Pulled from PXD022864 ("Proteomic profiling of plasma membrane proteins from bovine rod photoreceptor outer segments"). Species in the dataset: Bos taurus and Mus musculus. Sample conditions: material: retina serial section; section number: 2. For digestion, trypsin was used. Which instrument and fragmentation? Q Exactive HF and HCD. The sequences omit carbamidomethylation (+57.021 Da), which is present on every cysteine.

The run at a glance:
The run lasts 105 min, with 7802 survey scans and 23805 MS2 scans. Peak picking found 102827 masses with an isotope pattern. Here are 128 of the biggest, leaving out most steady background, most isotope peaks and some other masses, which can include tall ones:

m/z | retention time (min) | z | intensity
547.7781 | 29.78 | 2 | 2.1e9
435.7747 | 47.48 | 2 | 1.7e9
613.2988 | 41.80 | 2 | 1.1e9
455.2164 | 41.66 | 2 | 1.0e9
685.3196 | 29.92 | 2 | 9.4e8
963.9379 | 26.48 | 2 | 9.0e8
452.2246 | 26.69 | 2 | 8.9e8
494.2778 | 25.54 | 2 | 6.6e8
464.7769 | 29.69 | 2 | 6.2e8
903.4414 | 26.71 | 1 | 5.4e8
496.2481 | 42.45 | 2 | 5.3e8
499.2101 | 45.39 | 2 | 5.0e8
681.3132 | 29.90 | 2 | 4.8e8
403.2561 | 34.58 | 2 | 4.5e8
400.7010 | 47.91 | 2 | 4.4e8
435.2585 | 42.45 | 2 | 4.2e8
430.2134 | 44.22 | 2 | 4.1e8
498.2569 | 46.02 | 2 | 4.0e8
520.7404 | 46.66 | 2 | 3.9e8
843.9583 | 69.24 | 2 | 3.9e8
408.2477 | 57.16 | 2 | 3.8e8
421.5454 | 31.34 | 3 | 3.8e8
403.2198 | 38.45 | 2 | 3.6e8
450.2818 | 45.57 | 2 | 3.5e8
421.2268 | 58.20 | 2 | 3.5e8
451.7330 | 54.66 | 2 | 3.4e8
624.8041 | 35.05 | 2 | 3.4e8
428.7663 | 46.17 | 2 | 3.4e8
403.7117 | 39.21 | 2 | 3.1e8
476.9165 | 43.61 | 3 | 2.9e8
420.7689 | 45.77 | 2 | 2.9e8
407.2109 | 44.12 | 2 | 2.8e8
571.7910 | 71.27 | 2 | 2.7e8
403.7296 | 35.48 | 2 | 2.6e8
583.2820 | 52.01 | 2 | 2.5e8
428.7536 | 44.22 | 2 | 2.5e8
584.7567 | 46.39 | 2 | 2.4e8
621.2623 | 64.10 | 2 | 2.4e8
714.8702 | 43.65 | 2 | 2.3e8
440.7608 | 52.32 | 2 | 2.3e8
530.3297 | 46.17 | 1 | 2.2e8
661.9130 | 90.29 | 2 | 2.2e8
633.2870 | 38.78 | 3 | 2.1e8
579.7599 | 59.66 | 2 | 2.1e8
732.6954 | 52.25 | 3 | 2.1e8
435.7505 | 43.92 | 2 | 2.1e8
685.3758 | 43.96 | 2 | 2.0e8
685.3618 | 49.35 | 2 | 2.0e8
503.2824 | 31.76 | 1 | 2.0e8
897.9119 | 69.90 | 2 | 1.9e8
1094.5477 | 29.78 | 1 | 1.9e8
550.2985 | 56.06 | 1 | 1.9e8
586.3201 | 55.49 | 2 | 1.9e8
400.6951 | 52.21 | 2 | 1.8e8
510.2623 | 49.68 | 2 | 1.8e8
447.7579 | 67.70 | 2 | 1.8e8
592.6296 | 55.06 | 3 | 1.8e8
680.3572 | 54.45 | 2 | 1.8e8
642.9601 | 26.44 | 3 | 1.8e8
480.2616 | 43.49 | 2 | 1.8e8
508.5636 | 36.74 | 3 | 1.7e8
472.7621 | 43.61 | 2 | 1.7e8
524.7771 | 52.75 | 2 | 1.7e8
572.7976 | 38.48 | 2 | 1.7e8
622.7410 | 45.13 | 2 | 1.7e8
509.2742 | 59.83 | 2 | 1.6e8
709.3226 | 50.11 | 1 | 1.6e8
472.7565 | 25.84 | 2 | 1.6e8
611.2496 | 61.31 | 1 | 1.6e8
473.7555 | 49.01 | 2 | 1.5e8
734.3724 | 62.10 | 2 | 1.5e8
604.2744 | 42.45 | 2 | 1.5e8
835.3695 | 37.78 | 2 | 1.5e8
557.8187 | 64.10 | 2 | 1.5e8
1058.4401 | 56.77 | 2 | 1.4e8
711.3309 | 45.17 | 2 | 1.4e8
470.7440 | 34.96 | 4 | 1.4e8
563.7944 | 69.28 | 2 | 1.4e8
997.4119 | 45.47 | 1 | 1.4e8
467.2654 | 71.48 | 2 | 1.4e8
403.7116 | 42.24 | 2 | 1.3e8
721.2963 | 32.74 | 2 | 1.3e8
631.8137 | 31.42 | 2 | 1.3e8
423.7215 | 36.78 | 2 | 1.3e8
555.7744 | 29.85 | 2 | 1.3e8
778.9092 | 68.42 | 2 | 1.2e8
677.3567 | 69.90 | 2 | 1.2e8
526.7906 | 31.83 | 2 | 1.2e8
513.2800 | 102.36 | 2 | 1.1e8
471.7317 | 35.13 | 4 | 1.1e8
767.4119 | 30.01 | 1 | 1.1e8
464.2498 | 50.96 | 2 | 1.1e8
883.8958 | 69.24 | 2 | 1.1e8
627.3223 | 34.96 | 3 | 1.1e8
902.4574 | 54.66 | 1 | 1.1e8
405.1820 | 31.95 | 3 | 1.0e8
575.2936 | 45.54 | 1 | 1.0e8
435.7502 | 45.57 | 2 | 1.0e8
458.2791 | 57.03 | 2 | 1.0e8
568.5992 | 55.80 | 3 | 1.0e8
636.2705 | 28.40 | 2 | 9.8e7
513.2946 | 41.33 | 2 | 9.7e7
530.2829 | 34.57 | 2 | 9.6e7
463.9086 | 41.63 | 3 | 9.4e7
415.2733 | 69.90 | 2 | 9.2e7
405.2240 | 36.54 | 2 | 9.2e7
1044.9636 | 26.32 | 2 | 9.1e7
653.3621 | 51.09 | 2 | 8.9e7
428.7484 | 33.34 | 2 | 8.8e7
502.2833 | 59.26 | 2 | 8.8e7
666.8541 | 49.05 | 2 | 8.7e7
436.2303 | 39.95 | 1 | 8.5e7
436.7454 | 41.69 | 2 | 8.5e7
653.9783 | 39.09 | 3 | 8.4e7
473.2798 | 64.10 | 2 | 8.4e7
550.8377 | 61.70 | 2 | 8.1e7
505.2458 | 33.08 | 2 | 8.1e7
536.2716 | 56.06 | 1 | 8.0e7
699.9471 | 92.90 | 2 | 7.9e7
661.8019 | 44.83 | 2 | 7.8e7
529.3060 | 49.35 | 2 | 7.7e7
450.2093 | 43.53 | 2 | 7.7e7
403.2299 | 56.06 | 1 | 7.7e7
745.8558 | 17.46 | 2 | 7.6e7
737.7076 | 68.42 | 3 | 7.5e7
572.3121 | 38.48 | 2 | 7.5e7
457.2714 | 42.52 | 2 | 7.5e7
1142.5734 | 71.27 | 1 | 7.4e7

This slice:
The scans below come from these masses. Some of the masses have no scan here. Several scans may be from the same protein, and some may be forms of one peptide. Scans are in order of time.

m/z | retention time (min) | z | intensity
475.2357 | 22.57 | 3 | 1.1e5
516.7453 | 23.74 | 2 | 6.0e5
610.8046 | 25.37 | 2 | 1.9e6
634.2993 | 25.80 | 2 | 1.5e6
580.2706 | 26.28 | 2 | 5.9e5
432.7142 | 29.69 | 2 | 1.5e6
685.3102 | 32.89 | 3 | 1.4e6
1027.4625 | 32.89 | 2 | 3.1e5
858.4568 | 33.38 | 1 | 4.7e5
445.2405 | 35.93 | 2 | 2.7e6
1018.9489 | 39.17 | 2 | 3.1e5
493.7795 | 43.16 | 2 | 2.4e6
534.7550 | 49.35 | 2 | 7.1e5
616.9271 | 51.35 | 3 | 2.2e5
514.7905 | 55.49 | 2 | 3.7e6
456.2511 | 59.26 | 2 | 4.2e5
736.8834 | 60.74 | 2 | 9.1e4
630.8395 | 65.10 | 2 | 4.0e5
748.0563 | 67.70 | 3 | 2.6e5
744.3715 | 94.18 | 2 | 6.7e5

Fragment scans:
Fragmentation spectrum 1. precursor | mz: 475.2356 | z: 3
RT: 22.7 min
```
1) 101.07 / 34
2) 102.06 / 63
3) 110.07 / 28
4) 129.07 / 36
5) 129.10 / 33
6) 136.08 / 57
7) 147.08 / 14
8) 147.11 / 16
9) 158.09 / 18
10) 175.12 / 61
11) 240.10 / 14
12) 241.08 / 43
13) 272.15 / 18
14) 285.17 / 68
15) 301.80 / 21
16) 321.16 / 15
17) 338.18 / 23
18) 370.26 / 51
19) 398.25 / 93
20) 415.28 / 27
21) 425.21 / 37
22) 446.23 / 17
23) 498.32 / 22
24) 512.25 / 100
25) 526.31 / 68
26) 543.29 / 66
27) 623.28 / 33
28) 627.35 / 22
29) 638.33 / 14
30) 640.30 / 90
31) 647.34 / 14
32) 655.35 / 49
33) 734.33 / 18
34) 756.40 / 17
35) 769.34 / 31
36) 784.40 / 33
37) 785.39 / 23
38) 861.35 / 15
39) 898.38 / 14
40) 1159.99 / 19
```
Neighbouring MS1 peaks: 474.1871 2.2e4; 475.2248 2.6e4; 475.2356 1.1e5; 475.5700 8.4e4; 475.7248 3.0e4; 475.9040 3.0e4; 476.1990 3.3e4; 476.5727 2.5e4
Annotation:
- y1, 175.12
- y2, 338.18
- y3, 425.21
- y4, 512.25
- y5, 640.30
- y6, 769.34
- y7, 898.38
- b2, 285.17
- b3, 398.25
- b4, 526.31
- b5, 655.35
- b6, 784.40
- y1-NH3, 158.09
- y2-NH3, 321.16
- y5-NH3, 623.28
- b5-NH3, 638.33
- a3, 370.26
- a4, 498.32
- a6, 756.40
- imm Q, 101.07
- imm E, 102.06
- imm Y, 136.08
Assignment: RQLQEEQSSYR (confident, 99%)

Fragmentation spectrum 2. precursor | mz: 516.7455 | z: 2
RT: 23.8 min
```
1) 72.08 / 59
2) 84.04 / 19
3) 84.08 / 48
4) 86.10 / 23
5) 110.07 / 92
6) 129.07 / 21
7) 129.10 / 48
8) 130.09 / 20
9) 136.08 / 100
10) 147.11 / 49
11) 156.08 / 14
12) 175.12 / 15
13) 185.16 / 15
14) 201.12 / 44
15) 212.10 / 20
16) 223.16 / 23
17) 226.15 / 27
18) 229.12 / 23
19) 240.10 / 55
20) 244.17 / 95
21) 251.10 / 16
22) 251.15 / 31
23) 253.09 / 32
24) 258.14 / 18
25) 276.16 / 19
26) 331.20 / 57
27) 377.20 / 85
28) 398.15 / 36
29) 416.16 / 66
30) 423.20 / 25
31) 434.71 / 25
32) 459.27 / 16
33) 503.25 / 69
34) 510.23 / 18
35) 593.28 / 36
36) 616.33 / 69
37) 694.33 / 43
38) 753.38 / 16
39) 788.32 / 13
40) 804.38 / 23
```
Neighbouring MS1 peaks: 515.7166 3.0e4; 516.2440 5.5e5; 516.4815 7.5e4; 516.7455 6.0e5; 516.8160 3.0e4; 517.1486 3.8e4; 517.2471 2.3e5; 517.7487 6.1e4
Annotation:
- y1, 147.11
- y2, 276.16
- y5, 593.28
- y6, 694.33
- b2, 240.10
- y1-H2O, 129.10
- y1-NH3, 130.09
- y2-H2O, 258.14
- a1, 84.04
- a2, 212.10
- imm V, 72.08
- imm K-NH3, 84.08
Assignment: [Gln->pyro-Glu]-QQVTSTEEK (fairly confident, 95%)
Likely also present: YDHLGDSPK, charge 2, m/z 516.24; its peaks: y2 244.17, y3 331.20, b3 416.16, y5 503.25, y6 616.33, b7 788.32

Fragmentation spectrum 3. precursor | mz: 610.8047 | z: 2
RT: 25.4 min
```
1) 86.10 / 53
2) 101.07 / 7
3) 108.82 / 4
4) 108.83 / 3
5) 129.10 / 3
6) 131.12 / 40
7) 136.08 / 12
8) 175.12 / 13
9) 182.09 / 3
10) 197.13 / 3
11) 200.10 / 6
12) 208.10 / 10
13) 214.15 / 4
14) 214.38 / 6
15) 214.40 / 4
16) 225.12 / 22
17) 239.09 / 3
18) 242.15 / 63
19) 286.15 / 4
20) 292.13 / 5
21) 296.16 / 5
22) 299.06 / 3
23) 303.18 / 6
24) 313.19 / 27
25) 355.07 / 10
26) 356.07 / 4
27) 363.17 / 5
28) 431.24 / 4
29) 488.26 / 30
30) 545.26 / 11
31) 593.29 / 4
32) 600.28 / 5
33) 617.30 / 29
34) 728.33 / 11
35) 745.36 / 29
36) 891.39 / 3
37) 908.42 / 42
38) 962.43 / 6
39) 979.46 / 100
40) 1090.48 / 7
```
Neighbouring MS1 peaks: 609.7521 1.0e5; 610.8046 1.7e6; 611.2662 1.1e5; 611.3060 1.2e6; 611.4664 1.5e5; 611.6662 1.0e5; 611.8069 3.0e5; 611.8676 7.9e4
Annotation:
- y1, 175.12
- y2, 303.18
- y3, 431.24
- y4, 488.26
- y5, 617.30
- y6, 745.36
- y7, 908.42
- y8, 979.46
- b2, 242.15
- b3, 313.19
- y2-NH3, 286.15
- y5-NH3, 600.28
- y6-NH3, 728.33
- y7-NH3, 891.39
- y8-NH3, 962.43
- y9-NH3, 1090.48
- y9-H2O++, 545.26
- b2-NH3, 225.12
- b3-NH3, 296.16
- a2, 214.15
- internal QA, 200.10
- internal YQ, 292.13
- internal QAY, 363.17
- imm L/I, 86.10
- imm Q, 101.07
- imm Y, 136.08
Assignment: LQAYQEGQQR (confident, 99%)

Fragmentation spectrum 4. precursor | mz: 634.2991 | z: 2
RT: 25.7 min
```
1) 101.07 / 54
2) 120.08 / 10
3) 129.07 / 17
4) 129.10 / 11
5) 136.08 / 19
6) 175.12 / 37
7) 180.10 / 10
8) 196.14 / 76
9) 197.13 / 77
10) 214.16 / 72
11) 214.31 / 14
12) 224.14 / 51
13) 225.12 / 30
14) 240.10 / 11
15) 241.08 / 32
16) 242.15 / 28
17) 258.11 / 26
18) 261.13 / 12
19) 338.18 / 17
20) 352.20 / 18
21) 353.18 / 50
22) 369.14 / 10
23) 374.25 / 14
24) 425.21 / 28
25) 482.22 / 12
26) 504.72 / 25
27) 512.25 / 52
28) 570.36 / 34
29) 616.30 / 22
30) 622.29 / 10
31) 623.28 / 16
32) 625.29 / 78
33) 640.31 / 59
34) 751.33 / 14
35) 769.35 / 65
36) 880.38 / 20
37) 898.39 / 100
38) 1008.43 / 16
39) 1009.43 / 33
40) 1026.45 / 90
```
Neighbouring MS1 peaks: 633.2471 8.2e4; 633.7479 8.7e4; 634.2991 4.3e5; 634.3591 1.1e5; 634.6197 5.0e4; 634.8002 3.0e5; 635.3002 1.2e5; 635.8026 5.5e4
Relative to scan 1, this peptide measures about 156.10 Da lighter. Recurring here: scan 1's y1, y2, y3, y4, y5, y6 and y7. Moved by the same mass: that scan's b3 to 242.15 (b2 here).
Annotation:
- y1, 175.12
- y2, 338.18
- y3, 425.21
- y4, 512.25
- y5, 640.31
- y6, 769.35
- y7, 898.39
- y8, 1026.45
- b2, 242.15
- y5-H2O, 622.29
- y5-NH3, 623.28
- y6-H2O, 751.33
- y7-H2O, 880.38
- y8-H2O, 1008.43
- y8-NH3, 1009.43
- y8-H2O++, 504.72
- b2-H2O, 224.14
- b2-NH3, 225.12
- b3-H2O, 352.20
- b3-NH3, 353.18
- b4-NH3, 482.22
- a1, 101.07
- a2, 214.16
- prec-H2O++, 625.29
- internal QE-H2O, 240.10
- internal QE, 258.11
- imm Y, 136.08
Assignment: QLQEEQSSYR (confident, 99%)

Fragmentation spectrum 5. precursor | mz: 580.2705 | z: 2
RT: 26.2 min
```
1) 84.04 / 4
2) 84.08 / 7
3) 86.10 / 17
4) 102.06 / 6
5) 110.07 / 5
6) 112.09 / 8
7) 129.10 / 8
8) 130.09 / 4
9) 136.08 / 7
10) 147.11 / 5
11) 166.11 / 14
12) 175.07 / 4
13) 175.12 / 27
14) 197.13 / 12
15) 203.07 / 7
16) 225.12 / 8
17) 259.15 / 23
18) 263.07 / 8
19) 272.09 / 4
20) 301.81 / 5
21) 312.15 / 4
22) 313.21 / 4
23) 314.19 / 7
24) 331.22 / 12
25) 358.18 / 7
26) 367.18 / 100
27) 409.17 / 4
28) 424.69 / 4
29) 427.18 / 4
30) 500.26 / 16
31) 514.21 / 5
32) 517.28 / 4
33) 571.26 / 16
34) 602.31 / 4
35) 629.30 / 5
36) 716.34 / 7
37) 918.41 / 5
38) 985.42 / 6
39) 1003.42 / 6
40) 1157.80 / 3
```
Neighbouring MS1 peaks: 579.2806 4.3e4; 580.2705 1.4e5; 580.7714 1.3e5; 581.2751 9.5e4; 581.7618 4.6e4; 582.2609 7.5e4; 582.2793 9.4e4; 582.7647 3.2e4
Annotation:
- y1, 175.12
- y2, 331.22
- y4, 517.28
- y6++, 367.18
- y7++, 424.69
- b2, 225.12
- b3, 312.15
- b4, 427.18
- b5, 514.21
- b9, 985.42
- y2-H2O, 313.21
- y2-NH3, 314.19
- y4-NH3, 500.26
- y5-NH3, 629.30
- y6-H2O++, 358.18
- b4-H2O, 409.17
- a1, 84.04
- a2, 197.13
- prec-H2O++, 571.26
- internal SD-CO, 175.07
- internal SD, 203.07
- imm L/I, 86.10
- imm E, 102.06
- imm R-NH3, 112.09
Assignment: [Gln->pyro-Glu]-QLSDSEGERR (confident, 99%)

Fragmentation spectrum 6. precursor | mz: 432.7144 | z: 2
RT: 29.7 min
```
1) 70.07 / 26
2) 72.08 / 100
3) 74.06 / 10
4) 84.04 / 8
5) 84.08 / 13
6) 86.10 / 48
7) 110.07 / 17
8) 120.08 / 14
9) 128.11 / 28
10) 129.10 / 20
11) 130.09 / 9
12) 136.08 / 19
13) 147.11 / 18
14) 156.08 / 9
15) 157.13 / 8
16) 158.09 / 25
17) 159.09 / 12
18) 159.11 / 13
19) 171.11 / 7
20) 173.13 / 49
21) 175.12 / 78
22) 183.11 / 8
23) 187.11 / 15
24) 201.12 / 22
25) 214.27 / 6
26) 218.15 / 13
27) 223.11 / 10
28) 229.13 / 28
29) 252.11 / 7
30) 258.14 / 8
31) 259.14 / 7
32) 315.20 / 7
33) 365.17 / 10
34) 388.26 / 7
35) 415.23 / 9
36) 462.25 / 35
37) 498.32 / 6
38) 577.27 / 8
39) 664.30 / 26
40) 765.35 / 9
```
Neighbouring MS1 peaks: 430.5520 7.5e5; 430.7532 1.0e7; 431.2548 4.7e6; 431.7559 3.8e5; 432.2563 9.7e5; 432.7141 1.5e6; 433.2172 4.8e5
Annotation:
- y1, 175.12
- y3, 462.25
- y4, 577.27
- y5, 664.30
- y6, 765.35
- b2, 201.12
- y1-NH3, 158.09
- y2-NH3, 259.14
- b2-H2O, 183.11
- a2, 173.13
- imm V, 72.08
- imm T, 74.06
- imm W, 159.09
Assignment: VTSDWTR (confident, 99%)

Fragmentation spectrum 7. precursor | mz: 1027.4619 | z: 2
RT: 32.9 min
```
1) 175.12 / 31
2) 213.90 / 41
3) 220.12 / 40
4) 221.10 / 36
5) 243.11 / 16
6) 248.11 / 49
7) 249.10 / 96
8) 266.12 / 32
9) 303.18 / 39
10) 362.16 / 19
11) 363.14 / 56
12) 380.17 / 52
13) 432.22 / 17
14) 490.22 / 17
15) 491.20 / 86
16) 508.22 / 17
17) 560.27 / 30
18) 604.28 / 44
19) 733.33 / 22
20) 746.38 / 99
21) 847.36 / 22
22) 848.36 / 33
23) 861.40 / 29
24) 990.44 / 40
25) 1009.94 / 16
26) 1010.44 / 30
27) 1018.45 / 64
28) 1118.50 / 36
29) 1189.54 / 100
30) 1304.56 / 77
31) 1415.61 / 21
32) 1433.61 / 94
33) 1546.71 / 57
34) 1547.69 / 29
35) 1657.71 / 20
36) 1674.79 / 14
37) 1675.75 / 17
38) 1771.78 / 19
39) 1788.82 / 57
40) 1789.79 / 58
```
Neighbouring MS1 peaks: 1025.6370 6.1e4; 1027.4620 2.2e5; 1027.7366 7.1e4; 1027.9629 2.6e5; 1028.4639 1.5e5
Annotation:
- y1, 175.12
- y3, 303.18
- y4, 432.22
- y5, 560.27
- y7, 746.38
- y8, 861.40
- y9, 990.44
- y10, 1118.50
- y11, 1189.54
- y12, 1304.56
- y13, 1433.61
- y14, 1546.71
- b2, 266.12
- b3, 380.17
- b4, 508.22
- y13-H2O, 1415.61
- y15-NH3, 1657.71
- y16-NH3, 1771.78
- b2-H2O, 248.11
- b2-NH3, 249.10
- b3-H2O, 362.16
- b3-NH3, 363.14
- b4-H2O, 490.22
- b4-NH3, 491.20
- b5-NH3, 604.28
- b6-NH3, 733.33
- b7-H2O, 847.36
- b7-NH3, 848.36
- prec-H2O++, 1018.45
- internal NQ, 243.11
Assignment: QHNQLEDAQEDSVQEGAR (confident, 99%)

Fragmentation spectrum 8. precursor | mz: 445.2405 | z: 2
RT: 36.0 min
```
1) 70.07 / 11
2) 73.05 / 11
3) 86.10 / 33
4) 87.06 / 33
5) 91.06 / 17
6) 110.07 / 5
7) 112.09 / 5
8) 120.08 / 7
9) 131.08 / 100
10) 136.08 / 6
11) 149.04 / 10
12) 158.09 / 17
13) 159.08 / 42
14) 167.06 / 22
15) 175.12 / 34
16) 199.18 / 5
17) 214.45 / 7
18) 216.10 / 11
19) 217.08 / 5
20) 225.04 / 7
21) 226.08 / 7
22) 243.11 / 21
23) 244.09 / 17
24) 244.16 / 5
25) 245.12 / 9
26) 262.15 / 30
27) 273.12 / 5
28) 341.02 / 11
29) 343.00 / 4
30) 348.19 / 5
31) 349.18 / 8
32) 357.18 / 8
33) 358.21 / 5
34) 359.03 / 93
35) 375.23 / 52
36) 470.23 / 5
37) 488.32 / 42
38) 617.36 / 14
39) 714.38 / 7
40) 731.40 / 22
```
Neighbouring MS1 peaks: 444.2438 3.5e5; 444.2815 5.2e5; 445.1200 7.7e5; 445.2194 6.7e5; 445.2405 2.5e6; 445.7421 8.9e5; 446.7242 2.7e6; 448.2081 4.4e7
Annotation:
- y1, 175.12
- y2, 262.15
- y3, 375.23
- y4, 488.32
- y5, 617.36
- y6, 731.40
- b2, 159.08
- b3, 273.12
- y1-NH3, 158.09
- y3-NH3, 358.21
- y6-NH3, 714.38
- a2, 131.08
- a3, 245.12
- internal NE-CO, 216.10
- internal NE-H2O, 226.08
- internal NE, 244.09
- internal NEL, 357.18
- imm L/I, 86.10
- imm N, 87.06
- imm R-NH3, 112.09
Assignment: SANELLSR (confident, 99%)

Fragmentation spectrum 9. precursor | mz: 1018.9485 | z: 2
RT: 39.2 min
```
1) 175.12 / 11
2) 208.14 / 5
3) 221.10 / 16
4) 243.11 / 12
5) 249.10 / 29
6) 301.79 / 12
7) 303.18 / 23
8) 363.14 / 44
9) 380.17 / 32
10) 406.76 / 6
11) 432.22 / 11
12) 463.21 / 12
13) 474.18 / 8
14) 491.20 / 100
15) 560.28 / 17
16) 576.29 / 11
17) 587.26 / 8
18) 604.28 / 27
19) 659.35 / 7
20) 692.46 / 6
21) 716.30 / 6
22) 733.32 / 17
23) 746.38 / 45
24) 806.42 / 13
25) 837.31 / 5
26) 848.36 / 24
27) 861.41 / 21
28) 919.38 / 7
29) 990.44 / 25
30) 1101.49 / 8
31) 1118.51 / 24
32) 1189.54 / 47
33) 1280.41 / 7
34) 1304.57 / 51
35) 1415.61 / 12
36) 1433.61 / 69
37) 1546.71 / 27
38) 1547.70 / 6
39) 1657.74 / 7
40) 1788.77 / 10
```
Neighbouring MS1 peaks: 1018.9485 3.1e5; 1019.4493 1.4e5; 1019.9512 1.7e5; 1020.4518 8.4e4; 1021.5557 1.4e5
Against scan 7, the neutral mass is about 17.03 Da lighter. Recurring here: scan 7's y7, y8, y9, y10, y11, y12, y13 and y14. Shifted by that mass: scan 7's b2 to 249.10, b3 to 363.14, b4 to 491.20.
Annotation:
- y1, 175.12
- y3, 303.18
- y4, 432.22
- y5, 560.28
- y6, 659.35
- y7, 746.38
- y8, 861.41
- y9, 990.44
- y10, 1118.51
- y11, 1189.54
- y12, 1304.57
- y13, 1433.61
- y14, 1546.71
- b2, 249.10
- b3, 363.14
- b4, 491.20
- b5, 604.28
- b6, 733.32
- b7, 848.36
- b8, 919.38
- y10-NH3, 1101.49
- y13-H2O, 1415.61
- y15-NH3, 1657.74
- b4-NH3, 474.18
- b5-NH3, 587.26
- b6-NH3, 716.30
- a2, 221.10
- a4, 463.21
- a5, 576.29
- internal NQ, 243.11
- internal HNQ, 380.17
Assignment: [Gln->pyro-Glu]-QHNQLEDAQEDSVQEGAR (confident, 99%)

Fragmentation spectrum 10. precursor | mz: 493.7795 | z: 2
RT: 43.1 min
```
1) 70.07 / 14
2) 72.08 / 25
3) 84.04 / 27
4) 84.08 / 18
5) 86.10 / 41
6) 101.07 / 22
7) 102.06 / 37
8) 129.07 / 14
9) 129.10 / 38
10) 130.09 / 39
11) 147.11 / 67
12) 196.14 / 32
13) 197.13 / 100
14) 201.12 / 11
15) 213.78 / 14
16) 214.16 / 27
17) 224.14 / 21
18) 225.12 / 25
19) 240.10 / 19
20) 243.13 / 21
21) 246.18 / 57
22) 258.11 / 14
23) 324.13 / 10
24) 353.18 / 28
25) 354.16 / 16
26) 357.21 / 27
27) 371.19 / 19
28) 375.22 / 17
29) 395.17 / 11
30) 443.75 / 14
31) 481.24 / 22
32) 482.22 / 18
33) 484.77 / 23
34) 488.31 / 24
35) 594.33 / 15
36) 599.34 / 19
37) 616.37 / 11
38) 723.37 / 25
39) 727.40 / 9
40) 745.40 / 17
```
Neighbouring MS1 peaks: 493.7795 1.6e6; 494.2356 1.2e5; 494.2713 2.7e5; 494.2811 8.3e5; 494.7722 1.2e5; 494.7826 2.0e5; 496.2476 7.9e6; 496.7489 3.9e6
Annotation:
- y1, 147.11
- y2, 246.18
- y3, 375.22
- y4, 488.31
- y5, 616.37
- y6, 745.40
- b3, 371.19
- y1-H2O, 129.10
- y1-NH3, 130.09
- y3-H2O, 357.21
- y5-NH3, 599.34
- y6-H2O, 727.40
- b2-H2O, 224.14
- b2-NH3, 225.12
- b3-H2O, 353.18
- b3-NH3, 354.16
- b4-H2O, 481.24
- b4-NH3, 482.22
- b5-H2O, 594.33
- b6-H2O, 723.37
- a1, 101.07
- a2, 214.16
- prec-H2O++, 484.77
- internal EQ-H2O, 240.10
- internal LE, 243.13
- internal EQ, 258.11
- imm V, 72.08
- imm E-H2O, 84.04
- imm K-NH3, 84.08
- imm L/I, 86.10
- imm E, 102.06
Assignment: QLEQLEVK (confident, 99%)

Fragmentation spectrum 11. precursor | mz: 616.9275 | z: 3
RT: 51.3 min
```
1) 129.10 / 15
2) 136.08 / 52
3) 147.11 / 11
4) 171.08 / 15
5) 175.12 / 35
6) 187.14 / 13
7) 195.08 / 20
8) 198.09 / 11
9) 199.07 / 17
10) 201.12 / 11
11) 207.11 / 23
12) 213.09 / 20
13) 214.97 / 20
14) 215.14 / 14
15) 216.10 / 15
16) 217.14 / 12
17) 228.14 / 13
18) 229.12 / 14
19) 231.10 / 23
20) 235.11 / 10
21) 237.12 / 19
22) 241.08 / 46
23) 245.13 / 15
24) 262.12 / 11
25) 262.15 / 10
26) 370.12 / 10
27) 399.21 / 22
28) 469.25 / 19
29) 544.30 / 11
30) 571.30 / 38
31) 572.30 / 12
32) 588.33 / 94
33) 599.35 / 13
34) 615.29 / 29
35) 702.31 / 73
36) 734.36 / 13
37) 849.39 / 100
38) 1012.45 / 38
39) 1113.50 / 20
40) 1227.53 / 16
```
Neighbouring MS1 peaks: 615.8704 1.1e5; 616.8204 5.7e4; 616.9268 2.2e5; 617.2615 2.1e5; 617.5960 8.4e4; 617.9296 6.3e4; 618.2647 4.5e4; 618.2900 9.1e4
Annotation:
- y1, 175.12
- y2, 262.15
- y3, 399.21
- y5, 615.29
- y6, 702.31
- y7, 849.39
- y8, 1012.45
- y9, 1113.50
- y10, 1227.53
- b2-H2O, 241.08
- b3-H2O, 370.12
- a2, 231.10
- internal NT-H2O, 198.09
- internal SF-CO, 207.11
- internal NT, 216.10
- internal SF, 235.11
- internal FN, 262.12
- imm Y, 136.08
Assignment: EEESFNTYFSSEHSR (confident, 99%)

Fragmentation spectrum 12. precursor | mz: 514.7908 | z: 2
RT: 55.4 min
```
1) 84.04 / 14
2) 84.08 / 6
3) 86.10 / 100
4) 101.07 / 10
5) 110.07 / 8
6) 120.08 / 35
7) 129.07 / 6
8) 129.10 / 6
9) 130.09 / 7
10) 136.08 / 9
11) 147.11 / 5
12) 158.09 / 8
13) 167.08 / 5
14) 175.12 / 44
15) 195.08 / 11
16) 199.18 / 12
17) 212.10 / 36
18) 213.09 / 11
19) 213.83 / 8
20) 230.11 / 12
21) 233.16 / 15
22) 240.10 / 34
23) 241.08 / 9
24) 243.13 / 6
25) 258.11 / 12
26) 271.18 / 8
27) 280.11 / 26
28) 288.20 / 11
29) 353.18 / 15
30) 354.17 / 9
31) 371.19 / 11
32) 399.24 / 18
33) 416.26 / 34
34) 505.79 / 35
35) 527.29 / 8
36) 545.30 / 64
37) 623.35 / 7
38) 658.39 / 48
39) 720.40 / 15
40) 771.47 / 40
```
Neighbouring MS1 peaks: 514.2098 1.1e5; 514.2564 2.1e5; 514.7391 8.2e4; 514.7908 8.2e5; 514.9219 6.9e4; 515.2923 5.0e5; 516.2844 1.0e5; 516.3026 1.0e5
Annotation:
- y1, 175.12
- y2, 288.20
- y3, 416.26
- y4, 545.30
- y5, 658.39
- y6, 771.47
- b2, 258.11
- b3, 371.19
- y1-NH3, 158.09
- y2-NH3, 271.18
- y3-NH3, 399.24
- y4-H2O, 527.29
- b2-H2O, 240.10
- b2-NH3, 241.08
- b3-H2O, 353.18
- b3-NH3, 354.17
- a1, 101.07
- a2, 230.11
- prec-H2O++, 505.79
- internal EL, 243.13
- imm E-H2O, 84.04
- imm L/I, 86.10
Assignment: QELLEQLR (confident, 99%)

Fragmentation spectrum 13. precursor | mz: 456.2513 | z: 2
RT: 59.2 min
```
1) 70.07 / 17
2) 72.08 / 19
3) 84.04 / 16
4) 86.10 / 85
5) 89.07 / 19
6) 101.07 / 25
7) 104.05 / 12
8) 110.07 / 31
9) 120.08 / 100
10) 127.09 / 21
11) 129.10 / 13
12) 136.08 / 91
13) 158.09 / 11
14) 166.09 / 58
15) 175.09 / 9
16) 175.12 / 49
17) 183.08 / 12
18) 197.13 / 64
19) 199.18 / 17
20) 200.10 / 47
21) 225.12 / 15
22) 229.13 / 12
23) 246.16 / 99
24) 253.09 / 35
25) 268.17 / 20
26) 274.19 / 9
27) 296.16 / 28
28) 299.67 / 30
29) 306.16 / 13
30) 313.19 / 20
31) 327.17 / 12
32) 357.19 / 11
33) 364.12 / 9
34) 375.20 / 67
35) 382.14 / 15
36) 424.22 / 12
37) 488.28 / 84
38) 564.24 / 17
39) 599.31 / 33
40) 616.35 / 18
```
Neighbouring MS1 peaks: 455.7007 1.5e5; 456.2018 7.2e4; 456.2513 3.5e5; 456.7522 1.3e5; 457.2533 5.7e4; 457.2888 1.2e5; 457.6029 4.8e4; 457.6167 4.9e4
Annotation:
- y1, 175.12
- y2, 246.16
- y3, 375.20
- y4, 488.28
- y5, 616.35
- b2, 225.12
- b3, 296.16
- b4, 424.22
- y1-NH3, 158.09
- y2-NH3, 229.13
- y3-H2O, 357.19
- y5-NH3, 599.31
- y5-H2O++, 299.67
- a1, 84.04
- a2, 197.13
- a3, 268.17
- internal AQ, 200.10
- internal LAQ, 313.19
- imm L/I, 86.10
- imm Q, 101.07
Assignment: [Gln->pyro-Glu]-QLAQLEAR (confident, 99%)

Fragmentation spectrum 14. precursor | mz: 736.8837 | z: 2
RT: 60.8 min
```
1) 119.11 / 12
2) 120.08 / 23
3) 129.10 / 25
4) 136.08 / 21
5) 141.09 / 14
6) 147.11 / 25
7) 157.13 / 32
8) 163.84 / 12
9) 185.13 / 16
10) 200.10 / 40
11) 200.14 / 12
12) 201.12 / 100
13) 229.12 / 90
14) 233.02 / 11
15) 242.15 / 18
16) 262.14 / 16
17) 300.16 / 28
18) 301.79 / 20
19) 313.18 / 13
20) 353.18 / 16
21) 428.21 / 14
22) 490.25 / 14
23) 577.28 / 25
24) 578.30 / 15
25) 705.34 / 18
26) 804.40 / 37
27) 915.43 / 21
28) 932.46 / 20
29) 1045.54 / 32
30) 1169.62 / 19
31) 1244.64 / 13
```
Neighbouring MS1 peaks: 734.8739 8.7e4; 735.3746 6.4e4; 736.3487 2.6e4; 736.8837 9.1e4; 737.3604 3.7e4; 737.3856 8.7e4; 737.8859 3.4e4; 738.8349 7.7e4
Annotation:
- y1, 147.11
- y2, 262.14
- y4, 490.25
- y5, 577.28
- y6, 705.34
- y6++, 353.18
- y7, 804.40
- y8, 932.46
- y9, 1045.54
- y11, 1244.64
- b2, 229.12
- b3, 300.16
- b4, 428.21
- y1-H2O, 129.10
- y8-NH3, 915.43
- y10-H2O++, 578.30
- a2, 201.12
- internal LA-CO, 157.13
- internal LA, 185.13
- internal AQ, 200.10
- internal QL, 242.15
Assignment: DLAQLQVQSDLDK (confident, 99%)

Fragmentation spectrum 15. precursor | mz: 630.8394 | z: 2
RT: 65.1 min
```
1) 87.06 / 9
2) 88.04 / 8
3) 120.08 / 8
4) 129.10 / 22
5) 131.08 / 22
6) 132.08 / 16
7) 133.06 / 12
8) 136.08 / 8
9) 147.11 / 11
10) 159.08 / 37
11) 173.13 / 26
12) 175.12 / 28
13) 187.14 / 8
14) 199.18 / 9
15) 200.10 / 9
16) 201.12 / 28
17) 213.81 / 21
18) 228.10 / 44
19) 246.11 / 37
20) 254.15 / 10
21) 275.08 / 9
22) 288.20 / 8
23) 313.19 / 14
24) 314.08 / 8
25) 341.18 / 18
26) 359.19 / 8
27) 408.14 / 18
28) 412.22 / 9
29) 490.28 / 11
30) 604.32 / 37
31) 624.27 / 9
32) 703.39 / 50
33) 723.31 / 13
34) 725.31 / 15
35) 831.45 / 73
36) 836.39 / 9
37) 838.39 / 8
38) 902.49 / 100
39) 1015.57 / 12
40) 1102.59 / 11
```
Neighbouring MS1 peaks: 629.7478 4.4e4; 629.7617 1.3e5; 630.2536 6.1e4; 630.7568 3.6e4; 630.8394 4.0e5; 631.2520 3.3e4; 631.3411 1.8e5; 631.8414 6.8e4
Annotation:
- y1, 175.12
- y2, 288.20
- y4, 490.28
- y5, 604.32
- y6, 703.39
- y7, 831.45
- y8, 902.49
- y9, 1015.57
- b2, 159.08
- b3, 246.11
- b4, 359.19
- b3-H2O, 228.10
- b4-H2O, 341.18
- b5-H2O, 412.22
- a2, 131.08
- internal SL-CO, 173.13
- internal AQ, 200.10
- internal SL, 201.12
- internal LAQ, 313.19
- imm N, 87.06
Assignment: SASLAQVNAMLR (confident, 99%)

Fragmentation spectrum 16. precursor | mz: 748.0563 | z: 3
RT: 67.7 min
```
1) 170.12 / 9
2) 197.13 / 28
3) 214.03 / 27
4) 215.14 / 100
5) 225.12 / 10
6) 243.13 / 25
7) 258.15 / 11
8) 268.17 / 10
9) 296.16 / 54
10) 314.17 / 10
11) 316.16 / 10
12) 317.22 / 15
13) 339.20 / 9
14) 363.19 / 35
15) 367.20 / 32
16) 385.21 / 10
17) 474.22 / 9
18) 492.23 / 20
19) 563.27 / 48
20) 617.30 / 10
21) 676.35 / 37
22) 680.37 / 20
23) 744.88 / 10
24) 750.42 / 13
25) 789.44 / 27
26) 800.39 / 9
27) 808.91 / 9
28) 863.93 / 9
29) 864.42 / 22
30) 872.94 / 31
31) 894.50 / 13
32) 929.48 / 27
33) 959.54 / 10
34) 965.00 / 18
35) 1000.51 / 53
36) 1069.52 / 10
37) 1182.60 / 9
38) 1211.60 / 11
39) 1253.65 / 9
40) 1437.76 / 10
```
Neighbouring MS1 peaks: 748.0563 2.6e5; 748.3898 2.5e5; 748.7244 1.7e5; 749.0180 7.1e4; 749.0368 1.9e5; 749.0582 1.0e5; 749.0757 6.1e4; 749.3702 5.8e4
Annotation:
- y3, 363.19
- y4, 492.23
- y5, 563.27
- y6, 676.35
- y7, 789.44
- y9, 959.54
- y12++, 680.37
- y13++, 744.88
- y14++, 808.91
- y15++, 872.94
- y16++, 929.48
- y17++, 965.00
- y18++, 1000.51
- b2, 243.13
- b3, 314.17
- b4, 385.21
- y2-H2O, 258.15
- y4-H2O, 474.22
- y14-NH3++, 800.39
- y15-H2O++, 863.93
- y15-NH3++, 864.42
- b2-H2O, 225.12
- b3-H2O, 296.16
- b4-H2O, 367.20
- a2, 215.14
Assignment: EIAALQQERDEGLLLAESEK (confident, 99%)

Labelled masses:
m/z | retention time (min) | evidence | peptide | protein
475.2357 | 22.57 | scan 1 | RQLQEEQSSYR | Crocc
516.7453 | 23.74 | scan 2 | [Gln->pyro-Glu]-QQVTSTEEK | Crocc
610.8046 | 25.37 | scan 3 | LQAYQEGQQR | Crocc
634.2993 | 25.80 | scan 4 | QLQEEQSSYR | Crocc
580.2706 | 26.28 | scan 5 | [Gln->pyro-Glu]-QLSDSEGERR | Crocc
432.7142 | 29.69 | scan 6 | VTSDWTR | Crocc
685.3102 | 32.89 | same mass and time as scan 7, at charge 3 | QHNQLEDAQEDSVQEGAR | Crocc
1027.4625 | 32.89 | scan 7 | QHNQLEDAQEDSVQEGAR | Crocc
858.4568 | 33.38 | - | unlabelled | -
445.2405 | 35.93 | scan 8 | SANELLSR | Crocc
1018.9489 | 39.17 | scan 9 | [Gln->pyro-Glu]-QHNQLEDAQEDSVQEGAR | Crocc
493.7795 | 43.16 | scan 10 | QLEQLEVK | Crocc
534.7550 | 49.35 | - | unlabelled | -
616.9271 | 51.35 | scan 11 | EEESFNTYFSSEHSR | Crocc
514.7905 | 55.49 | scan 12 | QELLEQLR | Crocc
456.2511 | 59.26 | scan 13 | [Gln->pyro-Glu]-QLAQLEAR | Crocc
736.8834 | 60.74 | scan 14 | DLAQLQVQSDLDK | Crocc
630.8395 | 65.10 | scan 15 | SASLAQVNAMLR | Crocc
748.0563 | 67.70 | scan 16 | EIAALQQERDEGLLLAESEK | Crocc
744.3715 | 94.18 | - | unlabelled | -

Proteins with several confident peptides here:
- Scans 1, 2, 3, 4, 5, 6, 7, 8, 9, 10, 11, 12, 13, 14, 15 and 16: 15 peptides of Rootletin (Crocc, Q8CJ40). These scans cover residues 148-158, 161-170, 231-242, 262-268, 283-297, 382-394, 556-565, 597-604, 640-657, 668-675, 788-795, 920-927, 954-962 and 1042-1061 of its 2009 residues.